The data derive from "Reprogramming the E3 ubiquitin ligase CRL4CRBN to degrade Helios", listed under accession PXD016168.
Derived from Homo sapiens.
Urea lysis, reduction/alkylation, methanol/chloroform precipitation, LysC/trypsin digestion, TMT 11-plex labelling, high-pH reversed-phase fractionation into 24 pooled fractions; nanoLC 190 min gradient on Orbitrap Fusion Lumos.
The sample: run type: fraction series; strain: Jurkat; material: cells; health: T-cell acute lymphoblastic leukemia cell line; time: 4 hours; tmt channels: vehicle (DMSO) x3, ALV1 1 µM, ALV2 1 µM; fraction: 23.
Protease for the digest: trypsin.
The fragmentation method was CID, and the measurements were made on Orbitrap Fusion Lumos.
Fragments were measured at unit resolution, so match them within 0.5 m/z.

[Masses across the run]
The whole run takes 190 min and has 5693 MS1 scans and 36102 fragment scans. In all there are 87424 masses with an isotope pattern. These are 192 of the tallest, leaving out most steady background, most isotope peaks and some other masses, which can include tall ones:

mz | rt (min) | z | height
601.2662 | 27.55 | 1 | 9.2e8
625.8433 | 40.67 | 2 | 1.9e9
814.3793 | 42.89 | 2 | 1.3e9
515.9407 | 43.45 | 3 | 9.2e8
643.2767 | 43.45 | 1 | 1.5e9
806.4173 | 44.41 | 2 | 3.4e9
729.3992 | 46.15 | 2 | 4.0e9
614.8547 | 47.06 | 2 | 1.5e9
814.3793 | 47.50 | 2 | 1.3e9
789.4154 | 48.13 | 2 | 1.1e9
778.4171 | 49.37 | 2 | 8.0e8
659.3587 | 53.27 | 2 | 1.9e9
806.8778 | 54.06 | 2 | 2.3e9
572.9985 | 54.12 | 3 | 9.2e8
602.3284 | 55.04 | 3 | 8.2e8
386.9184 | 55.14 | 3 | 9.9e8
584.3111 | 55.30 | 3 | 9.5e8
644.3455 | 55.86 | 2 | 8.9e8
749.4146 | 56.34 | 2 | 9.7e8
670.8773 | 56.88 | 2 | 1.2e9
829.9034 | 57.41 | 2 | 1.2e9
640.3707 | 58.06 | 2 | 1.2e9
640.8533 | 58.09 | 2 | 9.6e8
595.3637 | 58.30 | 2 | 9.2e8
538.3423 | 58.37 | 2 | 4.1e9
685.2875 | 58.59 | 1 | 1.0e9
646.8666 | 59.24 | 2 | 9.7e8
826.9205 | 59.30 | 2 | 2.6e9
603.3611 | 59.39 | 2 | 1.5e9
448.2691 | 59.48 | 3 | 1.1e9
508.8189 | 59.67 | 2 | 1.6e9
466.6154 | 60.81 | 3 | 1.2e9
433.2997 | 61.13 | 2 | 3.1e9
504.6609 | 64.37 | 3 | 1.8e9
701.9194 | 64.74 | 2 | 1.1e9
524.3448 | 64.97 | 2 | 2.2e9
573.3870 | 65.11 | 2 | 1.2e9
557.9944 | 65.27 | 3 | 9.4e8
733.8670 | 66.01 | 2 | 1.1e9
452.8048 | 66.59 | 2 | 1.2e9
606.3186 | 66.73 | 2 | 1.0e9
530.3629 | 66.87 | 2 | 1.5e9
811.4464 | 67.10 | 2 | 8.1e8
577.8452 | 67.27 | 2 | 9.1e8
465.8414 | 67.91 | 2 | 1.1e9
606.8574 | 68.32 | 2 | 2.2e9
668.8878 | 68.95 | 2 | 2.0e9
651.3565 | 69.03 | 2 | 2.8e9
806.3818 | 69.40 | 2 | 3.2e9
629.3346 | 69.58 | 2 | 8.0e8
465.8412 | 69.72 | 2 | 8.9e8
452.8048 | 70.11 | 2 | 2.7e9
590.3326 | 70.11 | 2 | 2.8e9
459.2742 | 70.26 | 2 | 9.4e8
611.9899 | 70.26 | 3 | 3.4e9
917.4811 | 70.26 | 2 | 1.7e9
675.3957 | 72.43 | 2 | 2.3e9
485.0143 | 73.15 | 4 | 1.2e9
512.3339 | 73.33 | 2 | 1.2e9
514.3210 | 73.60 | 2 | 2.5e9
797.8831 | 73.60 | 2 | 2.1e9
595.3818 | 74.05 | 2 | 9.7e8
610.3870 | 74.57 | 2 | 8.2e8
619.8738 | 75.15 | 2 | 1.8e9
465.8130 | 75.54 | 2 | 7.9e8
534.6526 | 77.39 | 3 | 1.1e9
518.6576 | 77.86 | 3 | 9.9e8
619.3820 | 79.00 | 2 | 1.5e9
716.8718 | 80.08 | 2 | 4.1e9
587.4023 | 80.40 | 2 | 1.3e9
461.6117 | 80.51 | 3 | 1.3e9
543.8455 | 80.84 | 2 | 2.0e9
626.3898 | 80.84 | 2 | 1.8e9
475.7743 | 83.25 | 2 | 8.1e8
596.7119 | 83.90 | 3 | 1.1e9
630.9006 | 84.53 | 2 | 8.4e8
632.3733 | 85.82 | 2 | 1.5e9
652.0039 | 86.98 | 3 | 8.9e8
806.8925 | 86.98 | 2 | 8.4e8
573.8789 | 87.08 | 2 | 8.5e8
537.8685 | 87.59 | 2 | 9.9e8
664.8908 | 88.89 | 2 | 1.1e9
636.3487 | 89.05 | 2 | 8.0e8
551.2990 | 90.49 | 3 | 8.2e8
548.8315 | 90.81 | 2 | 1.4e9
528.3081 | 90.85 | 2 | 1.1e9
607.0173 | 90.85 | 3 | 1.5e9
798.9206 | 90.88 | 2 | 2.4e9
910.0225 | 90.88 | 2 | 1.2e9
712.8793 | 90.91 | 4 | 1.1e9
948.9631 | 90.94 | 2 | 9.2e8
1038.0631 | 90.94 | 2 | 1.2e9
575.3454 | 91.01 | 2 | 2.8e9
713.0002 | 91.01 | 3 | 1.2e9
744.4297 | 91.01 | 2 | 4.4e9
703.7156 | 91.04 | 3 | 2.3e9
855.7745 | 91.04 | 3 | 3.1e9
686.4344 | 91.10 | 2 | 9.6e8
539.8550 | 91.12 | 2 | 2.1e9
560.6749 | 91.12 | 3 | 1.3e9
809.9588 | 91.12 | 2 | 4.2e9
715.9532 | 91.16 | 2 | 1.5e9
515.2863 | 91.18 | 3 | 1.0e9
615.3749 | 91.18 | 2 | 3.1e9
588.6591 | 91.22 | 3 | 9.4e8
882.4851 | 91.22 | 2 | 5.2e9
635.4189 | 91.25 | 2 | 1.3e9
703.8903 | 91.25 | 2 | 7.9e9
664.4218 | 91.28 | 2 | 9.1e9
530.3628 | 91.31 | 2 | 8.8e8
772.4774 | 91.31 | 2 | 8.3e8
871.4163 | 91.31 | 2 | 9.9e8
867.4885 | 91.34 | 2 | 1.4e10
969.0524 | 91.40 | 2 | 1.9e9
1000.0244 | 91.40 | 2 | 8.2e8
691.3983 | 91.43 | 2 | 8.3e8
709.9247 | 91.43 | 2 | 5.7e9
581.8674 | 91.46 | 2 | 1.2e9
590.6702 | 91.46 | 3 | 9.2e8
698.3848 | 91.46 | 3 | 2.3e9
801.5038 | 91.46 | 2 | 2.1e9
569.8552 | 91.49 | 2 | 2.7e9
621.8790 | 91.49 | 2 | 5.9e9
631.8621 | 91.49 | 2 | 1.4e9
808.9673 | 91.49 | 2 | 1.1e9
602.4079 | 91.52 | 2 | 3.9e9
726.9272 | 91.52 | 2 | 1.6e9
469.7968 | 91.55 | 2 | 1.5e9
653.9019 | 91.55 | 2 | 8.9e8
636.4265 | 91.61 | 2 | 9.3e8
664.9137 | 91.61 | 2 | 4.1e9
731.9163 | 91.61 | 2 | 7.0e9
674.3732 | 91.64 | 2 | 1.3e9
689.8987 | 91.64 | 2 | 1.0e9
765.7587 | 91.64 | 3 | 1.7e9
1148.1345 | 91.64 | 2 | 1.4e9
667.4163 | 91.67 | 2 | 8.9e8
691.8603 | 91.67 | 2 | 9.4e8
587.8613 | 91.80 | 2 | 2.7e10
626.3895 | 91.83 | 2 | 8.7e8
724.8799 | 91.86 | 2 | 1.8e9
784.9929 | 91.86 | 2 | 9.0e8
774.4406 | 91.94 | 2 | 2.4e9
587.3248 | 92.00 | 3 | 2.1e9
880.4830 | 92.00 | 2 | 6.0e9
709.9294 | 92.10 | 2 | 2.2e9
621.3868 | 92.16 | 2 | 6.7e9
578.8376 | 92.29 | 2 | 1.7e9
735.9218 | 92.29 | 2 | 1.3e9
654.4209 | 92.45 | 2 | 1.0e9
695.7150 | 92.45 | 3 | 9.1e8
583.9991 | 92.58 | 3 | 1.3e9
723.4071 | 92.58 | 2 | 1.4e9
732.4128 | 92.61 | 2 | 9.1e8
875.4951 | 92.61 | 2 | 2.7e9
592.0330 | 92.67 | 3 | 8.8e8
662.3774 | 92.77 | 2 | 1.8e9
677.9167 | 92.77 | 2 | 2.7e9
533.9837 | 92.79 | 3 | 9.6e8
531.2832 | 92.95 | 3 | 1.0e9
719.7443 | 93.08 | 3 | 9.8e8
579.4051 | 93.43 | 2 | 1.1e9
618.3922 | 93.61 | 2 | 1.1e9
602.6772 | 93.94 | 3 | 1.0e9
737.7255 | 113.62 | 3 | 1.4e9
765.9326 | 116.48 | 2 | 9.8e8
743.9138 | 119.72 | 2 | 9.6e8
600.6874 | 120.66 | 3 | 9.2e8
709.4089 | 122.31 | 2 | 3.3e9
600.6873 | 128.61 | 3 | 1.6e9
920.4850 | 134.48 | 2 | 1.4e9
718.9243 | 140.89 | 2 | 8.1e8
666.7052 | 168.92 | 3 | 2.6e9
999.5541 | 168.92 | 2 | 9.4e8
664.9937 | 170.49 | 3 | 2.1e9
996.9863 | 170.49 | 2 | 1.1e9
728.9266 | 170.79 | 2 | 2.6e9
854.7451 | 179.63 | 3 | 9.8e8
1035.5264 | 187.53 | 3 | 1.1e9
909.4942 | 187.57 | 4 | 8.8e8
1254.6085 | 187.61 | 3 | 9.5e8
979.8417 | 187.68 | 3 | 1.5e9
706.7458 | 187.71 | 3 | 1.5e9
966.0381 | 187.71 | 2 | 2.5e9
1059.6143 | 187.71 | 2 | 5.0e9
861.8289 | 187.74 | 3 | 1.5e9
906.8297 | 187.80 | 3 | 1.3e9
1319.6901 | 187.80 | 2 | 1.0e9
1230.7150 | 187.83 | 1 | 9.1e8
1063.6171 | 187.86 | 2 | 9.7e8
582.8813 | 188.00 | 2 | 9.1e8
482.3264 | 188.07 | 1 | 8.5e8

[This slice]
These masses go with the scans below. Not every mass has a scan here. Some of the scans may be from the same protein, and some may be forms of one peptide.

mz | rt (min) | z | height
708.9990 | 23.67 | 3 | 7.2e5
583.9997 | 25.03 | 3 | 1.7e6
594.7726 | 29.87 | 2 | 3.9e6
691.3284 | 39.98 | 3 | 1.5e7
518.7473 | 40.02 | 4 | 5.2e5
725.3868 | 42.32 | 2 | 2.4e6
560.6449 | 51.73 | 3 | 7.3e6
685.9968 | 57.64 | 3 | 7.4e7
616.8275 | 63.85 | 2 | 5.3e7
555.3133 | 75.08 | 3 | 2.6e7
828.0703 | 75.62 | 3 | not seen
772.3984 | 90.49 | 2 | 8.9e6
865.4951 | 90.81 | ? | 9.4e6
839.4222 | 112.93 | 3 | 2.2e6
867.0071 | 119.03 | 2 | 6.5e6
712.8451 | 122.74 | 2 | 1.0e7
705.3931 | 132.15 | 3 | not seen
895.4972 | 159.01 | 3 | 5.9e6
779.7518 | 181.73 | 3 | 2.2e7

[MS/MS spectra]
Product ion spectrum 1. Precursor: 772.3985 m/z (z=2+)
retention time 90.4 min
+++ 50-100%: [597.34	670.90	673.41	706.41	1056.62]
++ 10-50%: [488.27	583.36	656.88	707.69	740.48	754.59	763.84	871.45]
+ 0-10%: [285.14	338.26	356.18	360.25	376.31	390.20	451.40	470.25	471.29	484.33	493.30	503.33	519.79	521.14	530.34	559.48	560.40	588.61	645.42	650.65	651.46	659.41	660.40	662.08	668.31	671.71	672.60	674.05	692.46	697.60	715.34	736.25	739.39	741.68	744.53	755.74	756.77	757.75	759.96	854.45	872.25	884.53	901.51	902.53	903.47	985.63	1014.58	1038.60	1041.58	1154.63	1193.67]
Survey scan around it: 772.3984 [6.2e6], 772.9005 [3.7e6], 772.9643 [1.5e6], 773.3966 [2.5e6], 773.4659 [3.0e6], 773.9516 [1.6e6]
Annotated peaks:
706.41	b11²⁺
597.34	b9²⁺
670.90	b10²⁺
673.41	b4
1056.62	b8
763.84	p-H2O²⁺
871.45	y8
488.27	y4
985.63	b7
470.25	y4-H2O
854.45	y8-NH3
560.40	b3
1193.67	b9
884.53	b6
645.42	a4
503.33	b2
390.20	b1
1154.63	y11
872.25	y8 iso1
1038.60	b8-H2O
1041.58	y10
Possible sequences:
1) [TMT6plex]-C[Carbamidomethyl]LGIPNTAHFAN	99%

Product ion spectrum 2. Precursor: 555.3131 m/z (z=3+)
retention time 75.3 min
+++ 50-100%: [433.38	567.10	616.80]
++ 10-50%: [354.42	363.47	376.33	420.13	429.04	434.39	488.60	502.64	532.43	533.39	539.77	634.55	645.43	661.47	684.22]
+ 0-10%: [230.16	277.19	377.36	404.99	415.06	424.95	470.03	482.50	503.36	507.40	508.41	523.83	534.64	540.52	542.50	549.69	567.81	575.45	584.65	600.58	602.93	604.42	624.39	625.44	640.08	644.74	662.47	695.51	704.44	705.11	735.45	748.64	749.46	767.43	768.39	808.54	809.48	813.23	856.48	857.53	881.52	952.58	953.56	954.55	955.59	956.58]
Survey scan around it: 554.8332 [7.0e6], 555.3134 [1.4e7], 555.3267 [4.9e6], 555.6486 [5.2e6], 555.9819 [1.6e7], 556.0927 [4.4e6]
Annotated peaks:
616.80	b9²⁺
567.10	b8²⁺
433.38	y2
532.43	y3
502.64	b7²⁺
434.39	y2 iso1
376.33	y1
429.04	b6²⁺
354.42	b5-H2O²⁺
533.39	y3 iso1
661.47	y4
363.47	b5²⁺
377.36	y1 iso1
624.39	b4
808.54	y5
404.99	y5²⁺
507.40	b3-H2O
856.48	b6
Possible sequences:
1) [TMT6plex]-SHAVTMFEVGK[TMT6plex]	99%

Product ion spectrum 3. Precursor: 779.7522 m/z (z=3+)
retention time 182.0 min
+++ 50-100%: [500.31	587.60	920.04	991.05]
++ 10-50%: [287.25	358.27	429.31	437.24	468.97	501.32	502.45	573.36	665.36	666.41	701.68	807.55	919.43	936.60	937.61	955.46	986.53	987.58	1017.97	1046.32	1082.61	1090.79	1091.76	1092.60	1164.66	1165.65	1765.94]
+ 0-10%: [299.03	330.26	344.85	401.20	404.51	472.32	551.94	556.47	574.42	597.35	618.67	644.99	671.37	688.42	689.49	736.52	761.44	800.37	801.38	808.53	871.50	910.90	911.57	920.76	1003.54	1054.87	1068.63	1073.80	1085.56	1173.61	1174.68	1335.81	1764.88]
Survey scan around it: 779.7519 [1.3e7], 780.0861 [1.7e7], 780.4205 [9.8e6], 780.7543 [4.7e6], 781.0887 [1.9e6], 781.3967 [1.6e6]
Annotated peaks:
587.60	y9²⁺
500.31	b3
287.25	y4²⁺
429.31	b2
955.46	y16²⁺
501.32	b3 iso1
1164.66	b9
701.68	y11²⁺
358.27	b1
936.60	b7
986.53	y7-NH3
1017.97	b16²⁺
919.43	y15²⁺
937.61	b7 iso1
807.55	b6
573.36	y4
468.97	b7²⁺
344.85	y5²⁺
1764.88	b14
1003.54	y7
330.26	a1
1173.61	y9
618.67	b10²⁺
1085.56	y8-NH3
800.37	y6-NH3
551.94	y8²⁺
688.42	y5
472.32	a3
644.99	y10²⁺
574.42	y4 iso1
671.37	y5-NH3
597.35	b4
Possible sequences:
1) [TMT6plex]-QAAPPIELDAVWEDIRER	99%

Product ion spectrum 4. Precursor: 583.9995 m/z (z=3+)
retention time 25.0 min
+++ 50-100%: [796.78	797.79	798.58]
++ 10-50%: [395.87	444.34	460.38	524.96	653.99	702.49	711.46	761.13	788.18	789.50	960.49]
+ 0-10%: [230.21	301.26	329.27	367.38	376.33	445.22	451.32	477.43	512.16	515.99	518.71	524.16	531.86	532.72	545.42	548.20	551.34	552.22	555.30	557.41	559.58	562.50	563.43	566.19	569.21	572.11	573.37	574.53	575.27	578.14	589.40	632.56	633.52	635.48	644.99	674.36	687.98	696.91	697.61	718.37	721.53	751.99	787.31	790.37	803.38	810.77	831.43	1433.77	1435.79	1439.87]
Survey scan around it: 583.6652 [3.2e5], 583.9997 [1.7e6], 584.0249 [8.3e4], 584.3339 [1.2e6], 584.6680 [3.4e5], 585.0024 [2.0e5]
Annotated peaks:
653.99	y7²⁺
395.87	y3²⁺
711.46	y8²⁺
444.34	b2
460.38	y4²⁺
524.96	y5²⁺
702.49	b4
960.49	b6
578.14	p-H2O³⁺
831.43	b5
644.99	y7-H2O²⁺
376.33	y1
573.37	b3
687.98	b8²⁺
329.27	b1
301.26	a1
515.99	y5-H2O²⁺
545.42	a3
367.38	y2²⁺
445.22	b2 iso1
574.53	b3 iso1
Possible sequences:
1) [TMT6plex]-VDEEEEGK[TMT6plex]K[TMT6plex]	99%

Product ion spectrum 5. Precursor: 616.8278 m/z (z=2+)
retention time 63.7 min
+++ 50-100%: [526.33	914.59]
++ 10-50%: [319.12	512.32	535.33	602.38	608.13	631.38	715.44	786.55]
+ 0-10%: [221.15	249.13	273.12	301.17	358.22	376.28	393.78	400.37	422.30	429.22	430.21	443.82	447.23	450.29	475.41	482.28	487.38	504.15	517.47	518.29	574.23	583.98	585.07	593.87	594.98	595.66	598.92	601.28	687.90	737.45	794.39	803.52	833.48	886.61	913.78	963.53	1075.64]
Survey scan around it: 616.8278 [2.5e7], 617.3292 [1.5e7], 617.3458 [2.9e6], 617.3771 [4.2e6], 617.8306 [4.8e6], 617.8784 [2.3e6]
Annotated peaks:
914.59	b7
526.33	b8²⁺
608.13	p-H2O²⁺
602.38	b4
319.12	y2
786.55	b6
631.38	y5
715.44	b5
301.17	y2-H2O
886.61	a7
430.21	y3-NH3
429.22	y3-H2O
447.23	y3
400.37	b2
487.38	b3
Possible sequences:
1) [TMT6plex]-GISDLAQHY	99%

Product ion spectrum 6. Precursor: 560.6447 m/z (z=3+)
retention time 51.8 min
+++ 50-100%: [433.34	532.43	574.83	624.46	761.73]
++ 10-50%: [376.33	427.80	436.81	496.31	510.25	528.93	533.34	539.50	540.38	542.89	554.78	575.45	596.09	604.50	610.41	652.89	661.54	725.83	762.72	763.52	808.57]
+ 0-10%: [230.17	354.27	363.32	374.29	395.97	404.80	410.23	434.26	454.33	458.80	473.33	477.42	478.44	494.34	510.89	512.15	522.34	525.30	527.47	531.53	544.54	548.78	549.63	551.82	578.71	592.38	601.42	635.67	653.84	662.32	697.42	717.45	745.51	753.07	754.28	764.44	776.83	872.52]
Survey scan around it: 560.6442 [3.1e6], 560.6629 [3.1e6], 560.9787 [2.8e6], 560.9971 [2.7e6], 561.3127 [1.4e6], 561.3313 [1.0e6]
Relative to scan 2, the neutral mass is about 15.99 Da heavier. Recurring here: that scan's b5²⁺, y1, y2, y3, y4, y5 and y5²⁺. Moved by the same mass, divided by the ion's charge: scan 2's b6 to 872.52, b6²⁺ to 436.81, b7²⁺ to 510.25, b8²⁺ to 574.83.
Annotated peaks:
624.46	b4 or b9²⁺
574.83	b8²⁺
433.34	y2
532.43	y3
436.81	b6²⁺
510.25	b7²⁺
652.89	b10²⁺
661.54	y4
376.33	y1
528.93	y7²⁺
554.78	p-H2O³⁺
808.57	y5
427.80	b6-H2O²⁺
533.34	y3 iso1
525.30	b3
478.44	y6²⁺
434.26	y2 iso1
363.32	b5²⁺
454.33	b2
404.80	y5²⁺
872.52	b6
Possible sequences:
1) [TMT6plex]-SHAVTM[Oxidation]FEVGK[TMT6plex]	99%

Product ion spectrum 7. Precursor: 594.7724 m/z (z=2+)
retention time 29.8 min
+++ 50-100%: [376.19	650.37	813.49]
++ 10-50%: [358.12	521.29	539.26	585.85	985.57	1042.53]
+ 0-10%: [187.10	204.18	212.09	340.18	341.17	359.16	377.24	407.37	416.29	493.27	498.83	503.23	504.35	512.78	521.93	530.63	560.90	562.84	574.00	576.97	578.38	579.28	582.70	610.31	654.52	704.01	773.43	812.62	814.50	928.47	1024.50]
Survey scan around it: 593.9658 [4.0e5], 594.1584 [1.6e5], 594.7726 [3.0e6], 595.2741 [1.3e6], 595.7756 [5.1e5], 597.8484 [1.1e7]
Annotated peaks:
813.49	b5
650.37	b4
376.19	y4
539.26	y5
985.57	b7
1042.53	b8
585.85	p-H2O²⁺
521.29	y5-H2O
358.12	y4-H2O
204.18	y2
579.28	b3
610.31	y6
1024.50	b8-H2O
928.47	b6
814.50	b5 iso1
416.29	b2
377.24	y4 iso1
Possible sequences:
1) [TMT6plex]-ADYAYN[Deamidated]GGQ	99%

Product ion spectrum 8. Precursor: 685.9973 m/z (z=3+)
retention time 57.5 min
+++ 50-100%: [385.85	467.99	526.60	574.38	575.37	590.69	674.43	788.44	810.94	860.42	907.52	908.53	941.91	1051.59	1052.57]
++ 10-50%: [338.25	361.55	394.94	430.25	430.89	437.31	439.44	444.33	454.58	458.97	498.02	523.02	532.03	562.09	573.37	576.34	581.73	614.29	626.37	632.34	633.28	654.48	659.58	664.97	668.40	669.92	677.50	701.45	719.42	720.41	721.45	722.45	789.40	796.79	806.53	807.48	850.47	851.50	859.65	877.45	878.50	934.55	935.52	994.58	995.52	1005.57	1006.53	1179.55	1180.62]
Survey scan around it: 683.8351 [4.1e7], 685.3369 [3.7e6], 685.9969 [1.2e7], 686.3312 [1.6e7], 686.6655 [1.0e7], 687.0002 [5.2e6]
Annotated peaks:
575.37	b3 or b11²⁺
590.69	y11²⁺
1051.59	y9
526.60	y9²⁺
907.52	y7
941.91	b17²⁺
788.44	b6-H2O
574.38	y4
934.55	b8
562.09	y10²⁺
338.25	y2
994.58	y8
877.45	b7
437.31	y3
632.34	b4
721.45	y5
806.53	b6
935.52	b8 iso1
1005.57	b9
444.33	b2
719.42	b5
878.50	b7 iso1
789.40	b6-H2O iso1
701.45	b5-H2O
454.58	y7²⁺
532.03	b10²⁺
1179.55	y11
659.58	b13-H2O²⁺
439.44	b7²⁺
361.55	y5²⁺
668.40	b13²⁺
850.47	y6
633.28	b4 iso1
523.02	b10-H2O²⁺
Possible sequences:
1) [TMT6plex]-DVMGSSAGAGSGEFHVYR	99%

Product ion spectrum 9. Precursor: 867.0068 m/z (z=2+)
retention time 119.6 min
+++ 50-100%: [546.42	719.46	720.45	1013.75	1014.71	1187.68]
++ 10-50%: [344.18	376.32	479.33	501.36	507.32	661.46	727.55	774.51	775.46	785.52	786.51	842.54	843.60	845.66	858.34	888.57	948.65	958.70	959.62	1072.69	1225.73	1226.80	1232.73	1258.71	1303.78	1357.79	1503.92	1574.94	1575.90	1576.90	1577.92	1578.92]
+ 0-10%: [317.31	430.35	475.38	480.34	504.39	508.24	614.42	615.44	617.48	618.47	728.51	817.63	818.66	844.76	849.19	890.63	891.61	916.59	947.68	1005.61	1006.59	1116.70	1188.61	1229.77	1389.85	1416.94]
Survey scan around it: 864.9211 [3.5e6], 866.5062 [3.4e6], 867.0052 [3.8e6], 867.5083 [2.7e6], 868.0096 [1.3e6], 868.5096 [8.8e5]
Annotated peaks:
1187.68	b9
546.42	y3
845.66	y6
376.32	y1
858.34	p-H2O²⁺
1072.69	y8
1357.79	b11
775.46	b5
888.57	b6
661.46	y4 or b4
959.62	b7
1232.73	y9
1303.78	y10
501.36	b3
1258.71	b10
774.51	y5
958.70	y7
430.35	b2
475.38	y2
1416.94	y11
1188.61	b9 iso1
317.31	b1
Possible sequences:
1) [TMT6plex]-SLAC[Carbamidomethyl]NIALDAVK[TMT6plex]	99%

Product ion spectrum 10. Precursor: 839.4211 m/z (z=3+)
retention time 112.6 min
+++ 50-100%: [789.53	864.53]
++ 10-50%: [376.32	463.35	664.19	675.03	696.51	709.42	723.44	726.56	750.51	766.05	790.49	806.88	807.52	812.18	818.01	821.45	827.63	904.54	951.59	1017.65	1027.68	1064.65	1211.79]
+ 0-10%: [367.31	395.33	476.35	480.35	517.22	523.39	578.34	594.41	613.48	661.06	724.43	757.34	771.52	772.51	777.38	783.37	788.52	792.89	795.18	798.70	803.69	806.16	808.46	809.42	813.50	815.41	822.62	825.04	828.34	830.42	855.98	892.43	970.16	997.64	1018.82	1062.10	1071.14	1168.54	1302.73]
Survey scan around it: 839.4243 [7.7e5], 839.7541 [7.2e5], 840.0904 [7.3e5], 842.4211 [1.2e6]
Annotated peaks:
789.53	y5
864.53	b12²⁺
904.54	y6
750.51	b10²⁺
1211.79	b8
675.03	b9²⁺
723.44	b4
951.59	b6
463.35	y2
806.88	b11²⁺
1017.65	y7
1064.65	b7
1027.68	b15²⁺
790.49	y5 iso1
376.32	y1
772.51	y5-NH3
1071.14	b16²⁺
771.52	y5-H2O
578.34	y3
594.41	b3
1168.54	y8
783.37	y11²⁺
1062.10	b16-H2O²⁺
970.16	b14²⁺
1018.82	y7 iso1
476.35	b6²⁺
724.43	b4 iso1
367.31	b1
480.35	b2
395.33	y5²⁺
Possible sequences:
1) [TMT6plex]-HLNEIDLFHC[Trioxidation]IDPNDSK[TMT6plex]	90%

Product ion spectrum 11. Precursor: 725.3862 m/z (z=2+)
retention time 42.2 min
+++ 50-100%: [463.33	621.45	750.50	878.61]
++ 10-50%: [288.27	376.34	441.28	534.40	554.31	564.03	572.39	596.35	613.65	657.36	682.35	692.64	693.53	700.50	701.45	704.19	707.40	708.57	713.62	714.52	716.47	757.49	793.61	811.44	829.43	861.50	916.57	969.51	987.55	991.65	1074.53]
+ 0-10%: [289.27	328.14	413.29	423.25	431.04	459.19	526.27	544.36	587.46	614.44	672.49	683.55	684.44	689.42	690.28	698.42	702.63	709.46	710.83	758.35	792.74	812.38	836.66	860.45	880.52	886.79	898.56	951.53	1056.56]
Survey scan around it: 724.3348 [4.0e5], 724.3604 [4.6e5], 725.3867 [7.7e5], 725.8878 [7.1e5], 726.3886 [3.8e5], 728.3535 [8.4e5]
Annotated peaks:
878.61	y6
621.45	y4
463.33	y2
750.50	y5
534.40	y3
376.34	y1
716.47	p-H2O²⁺
554.31	b5-H2O
991.65	y7
572.39	b5
441.28	b4-H2O
987.55	b9
811.44	b7-H2O
700.50	b6
829.43	b7
969.51	b9-H2O
596.35	y9²⁺
1074.53	b10
682.35	b6-H2O
861.50	y6-NH3
916.57	b8
1056.56	b10-H2O
898.56	b8-H2O
459.19	b4
587.46	y9-H2O²⁺
328.14	b3-H2O
672.49	a6
Possible sequences:
1) EESLIQESASK[TMT6plex]	99%

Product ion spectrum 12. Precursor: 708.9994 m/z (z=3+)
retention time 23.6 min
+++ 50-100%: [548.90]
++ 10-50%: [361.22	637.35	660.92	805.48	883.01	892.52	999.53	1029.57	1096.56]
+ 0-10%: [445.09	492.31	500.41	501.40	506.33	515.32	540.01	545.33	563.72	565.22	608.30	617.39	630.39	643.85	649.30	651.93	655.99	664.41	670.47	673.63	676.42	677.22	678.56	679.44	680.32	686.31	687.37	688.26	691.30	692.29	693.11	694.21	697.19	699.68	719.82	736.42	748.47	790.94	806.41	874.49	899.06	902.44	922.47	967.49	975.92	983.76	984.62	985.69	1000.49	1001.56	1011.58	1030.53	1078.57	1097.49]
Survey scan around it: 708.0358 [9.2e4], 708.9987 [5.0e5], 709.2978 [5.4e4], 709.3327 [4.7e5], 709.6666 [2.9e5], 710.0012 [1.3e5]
Annotated peaks:
548.90	y11²⁺
1029.57	b7
1096.56	y11
883.01	b15²⁺
892.52	b6
805.48	b5
361.22	y3
999.53	y10
660.92	y13²⁺
1011.58	b7-H2O
676.42	b4
1001.56	a7
975.92	b17²⁺
687.37	y7
500.41	y10²⁺
545.33	b3
1097.49	y11 iso1
1030.53	b7 iso1
902.44	y9
790.94	y15²⁺
899.06	y17²⁺
655.99	b10²⁺
630.39	y6
1000.49	y10 iso1
688.26	y7 iso1
806.41	b5 iso1
Possible sequences:
1) [TMT6plex]-VSEMESHPPSQGPGDGER	99%

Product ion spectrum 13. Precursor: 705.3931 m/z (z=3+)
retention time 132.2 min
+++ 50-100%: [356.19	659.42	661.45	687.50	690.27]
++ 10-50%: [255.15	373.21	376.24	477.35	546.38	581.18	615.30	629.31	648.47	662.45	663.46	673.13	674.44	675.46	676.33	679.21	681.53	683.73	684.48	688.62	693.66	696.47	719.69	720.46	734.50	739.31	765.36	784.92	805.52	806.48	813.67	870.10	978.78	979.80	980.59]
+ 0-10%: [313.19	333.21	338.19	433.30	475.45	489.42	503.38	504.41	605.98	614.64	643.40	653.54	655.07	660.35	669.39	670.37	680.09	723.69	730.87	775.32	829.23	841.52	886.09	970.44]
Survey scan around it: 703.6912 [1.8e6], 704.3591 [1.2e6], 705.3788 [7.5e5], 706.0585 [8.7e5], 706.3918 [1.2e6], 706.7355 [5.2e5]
Annotated peaks: -
Possible sequences: no confident match

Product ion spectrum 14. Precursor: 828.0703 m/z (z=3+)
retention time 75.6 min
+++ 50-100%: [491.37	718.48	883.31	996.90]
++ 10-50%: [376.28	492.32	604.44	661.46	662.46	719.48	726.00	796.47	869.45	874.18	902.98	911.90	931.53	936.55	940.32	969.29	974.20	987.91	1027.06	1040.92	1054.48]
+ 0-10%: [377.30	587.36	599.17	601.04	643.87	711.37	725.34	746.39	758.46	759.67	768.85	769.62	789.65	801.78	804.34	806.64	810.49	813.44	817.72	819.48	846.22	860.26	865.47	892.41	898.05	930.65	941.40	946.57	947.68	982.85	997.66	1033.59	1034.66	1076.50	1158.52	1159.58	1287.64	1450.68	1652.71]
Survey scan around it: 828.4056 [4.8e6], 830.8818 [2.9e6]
Annotated peaks:
718.48	y5
883.31	b15²⁺
996.90	b18²⁺
491.37	y2
661.46	y4
719.48	y5 iso1
940.32	b17²⁺
376.28	y1
604.44	y3
987.91	b18-H2O²⁺ or b18-NH3²⁺
492.32	y2 iso1
662.46	y4 iso1
874.18	b15-H2O²⁺
969.29	y15²⁺
725.34	b12²⁺
768.85	b13²⁺
643.87	b11²⁺
946.57	y7
1158.52	b10
1033.59	y8
947.68	y7 iso1
813.44	b7-H2O
587.36	y3-NH3
377.30	y1 iso1
Possible sequences:
1) AMEVDERPTEQYSDIGGLDK[TMT6plex]	99%

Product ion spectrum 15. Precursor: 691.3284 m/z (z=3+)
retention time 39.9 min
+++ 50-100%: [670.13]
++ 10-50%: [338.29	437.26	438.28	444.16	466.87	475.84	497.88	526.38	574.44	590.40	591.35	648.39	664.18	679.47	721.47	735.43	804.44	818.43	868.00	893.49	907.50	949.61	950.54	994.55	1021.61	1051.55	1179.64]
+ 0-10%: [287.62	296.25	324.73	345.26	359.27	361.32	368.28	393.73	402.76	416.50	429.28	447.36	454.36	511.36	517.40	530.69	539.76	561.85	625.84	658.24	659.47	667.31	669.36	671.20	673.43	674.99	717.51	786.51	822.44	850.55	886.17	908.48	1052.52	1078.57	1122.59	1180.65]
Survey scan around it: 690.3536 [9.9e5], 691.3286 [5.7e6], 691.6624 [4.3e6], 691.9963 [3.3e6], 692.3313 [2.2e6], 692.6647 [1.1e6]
Against scan 8, this peptide measures about 15.99 Da heavier. Recurring here: scan 8's y7, y7²⁺, y8, y9, y9²⁺, y10²⁺, y11 and y11²⁺. Shifted by that mass: that scan's b4 to 648.39, b5 to 735.43, b6 to 822.44, b7 to 893.49, b9 to 1021.61.
Annotated peaks:
1051.55	y9
907.50	y7
475.84	y14³⁺ or b8²⁺
590.40	y11²⁺
526.38	y9²⁺
994.55	y8
868.00	b16²⁺
1179.64	y11
574.44	y4 or b11-H2O²⁺
818.43	b15²⁺
721.47	y5
648.39	b4
893.49	b7
735.43	b5
338.29	y2
949.61	b17²⁺
437.26	y3
804.44	b6-H2O
497.88	y8²⁺
1021.61	b9
561.85	y10²⁺
822.44	b6
625.84	y12²⁺
1122.59	y10
850.55	y6
361.32	y5²⁺
1052.52	y9 iso1
454.36	y7²⁺
669.36	y13²⁺
511.36	b9²⁺
539.76	b10²⁺
1078.57	b10
345.26	b1
908.48	y7 iso1
1180.65	y11 iso1
517.40	y9-H2O²⁺
Possible sequences:
1) [TMT6plex]-DVM[Oxidation]GSSAGAGSGEFHVYR	99%

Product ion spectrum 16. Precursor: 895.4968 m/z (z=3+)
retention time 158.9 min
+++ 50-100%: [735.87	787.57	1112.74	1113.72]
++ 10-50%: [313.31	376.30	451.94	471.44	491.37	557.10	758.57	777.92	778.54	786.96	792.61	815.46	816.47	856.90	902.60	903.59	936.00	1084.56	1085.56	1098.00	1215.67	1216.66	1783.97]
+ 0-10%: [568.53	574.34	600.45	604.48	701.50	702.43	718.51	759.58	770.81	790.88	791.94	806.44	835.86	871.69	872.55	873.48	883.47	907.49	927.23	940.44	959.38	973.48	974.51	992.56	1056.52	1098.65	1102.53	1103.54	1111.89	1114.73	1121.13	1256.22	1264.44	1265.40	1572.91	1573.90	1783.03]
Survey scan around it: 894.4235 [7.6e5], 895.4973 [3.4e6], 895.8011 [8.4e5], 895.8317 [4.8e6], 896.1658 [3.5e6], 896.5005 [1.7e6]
Annotated peaks: -
Possible sequences: no peptide assigned

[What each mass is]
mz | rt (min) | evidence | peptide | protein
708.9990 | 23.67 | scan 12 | [TMT6plex]-VSEMESHPPSQGPGDGER | PRPF40A
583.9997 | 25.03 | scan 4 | [TMT6plex]-VDEEEEGK[TMT6plex]K[TMT6plex] | PPP1R12A
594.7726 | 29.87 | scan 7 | [TMT6plex]-ADYAYN[Deamidated]GGQ | UNC119B
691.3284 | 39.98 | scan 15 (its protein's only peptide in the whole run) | [TMT6plex]-DVM[Oxidation]GSSAGAGSGEFHVYR | PRKRIP1 (rests on one peptide)
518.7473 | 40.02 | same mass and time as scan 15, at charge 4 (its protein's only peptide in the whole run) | [TMT6plex]-DVM[Oxidation]GSSAGAGSGEFHVYR | PRKRIP1 (rests on one peptide)
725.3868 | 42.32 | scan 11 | EESLIQESASK[TMT6plex] | BICD2
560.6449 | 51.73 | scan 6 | [TMT6plex]-SHAVTM[Oxidation]FEVGK[TMT6plex] | FAM91A1
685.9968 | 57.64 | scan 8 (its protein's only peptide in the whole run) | [TMT6plex]-DVMGSSAGAGSGEFHVYR | PRKRIP1 (rests on one peptide)
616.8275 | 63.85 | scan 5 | [TMT6plex]-GISDLAQHY | CCT3
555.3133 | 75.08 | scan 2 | [TMT6plex]-SHAVTMFEVGK[TMT6plex] | FAM91A1
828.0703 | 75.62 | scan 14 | AMEVDERPTEQYSDIGGLDK[TMT6plex] | PSMC3
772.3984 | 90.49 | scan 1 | [TMT6plex]-C[Carbamidomethyl]LGIPNTAHFAN | SF3A3
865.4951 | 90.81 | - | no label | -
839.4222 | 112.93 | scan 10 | [TMT6plex]-HLNEIDLFHC[Trioxidation]IDPNDSK[TMT6plex] | PTGES3
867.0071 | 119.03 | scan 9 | [TMT6plex]-SLAC[Carbamidomethyl]NIALDAVK[TMT6plex] | CCT3
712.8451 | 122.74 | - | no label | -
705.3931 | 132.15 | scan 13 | no label | -
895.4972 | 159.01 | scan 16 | no label | -
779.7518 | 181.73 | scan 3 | [TMT6plex]-QAAPPIELDAVWEDIRER | PRPF40A

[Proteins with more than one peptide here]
- Scans 3 and 12: 2 peptides of Pre-mRNA-processing factor 40 homolog A (PRPF40A, O75400). These scans cover residues 14-31 and 756-773 of its 957 residues.
- Scans 5 and 9: 2 peptides of T-complex protein 1 subunit gamma (CCT3, P49368). These scans cover residues 170-181 and 295-303 of its 545 residues.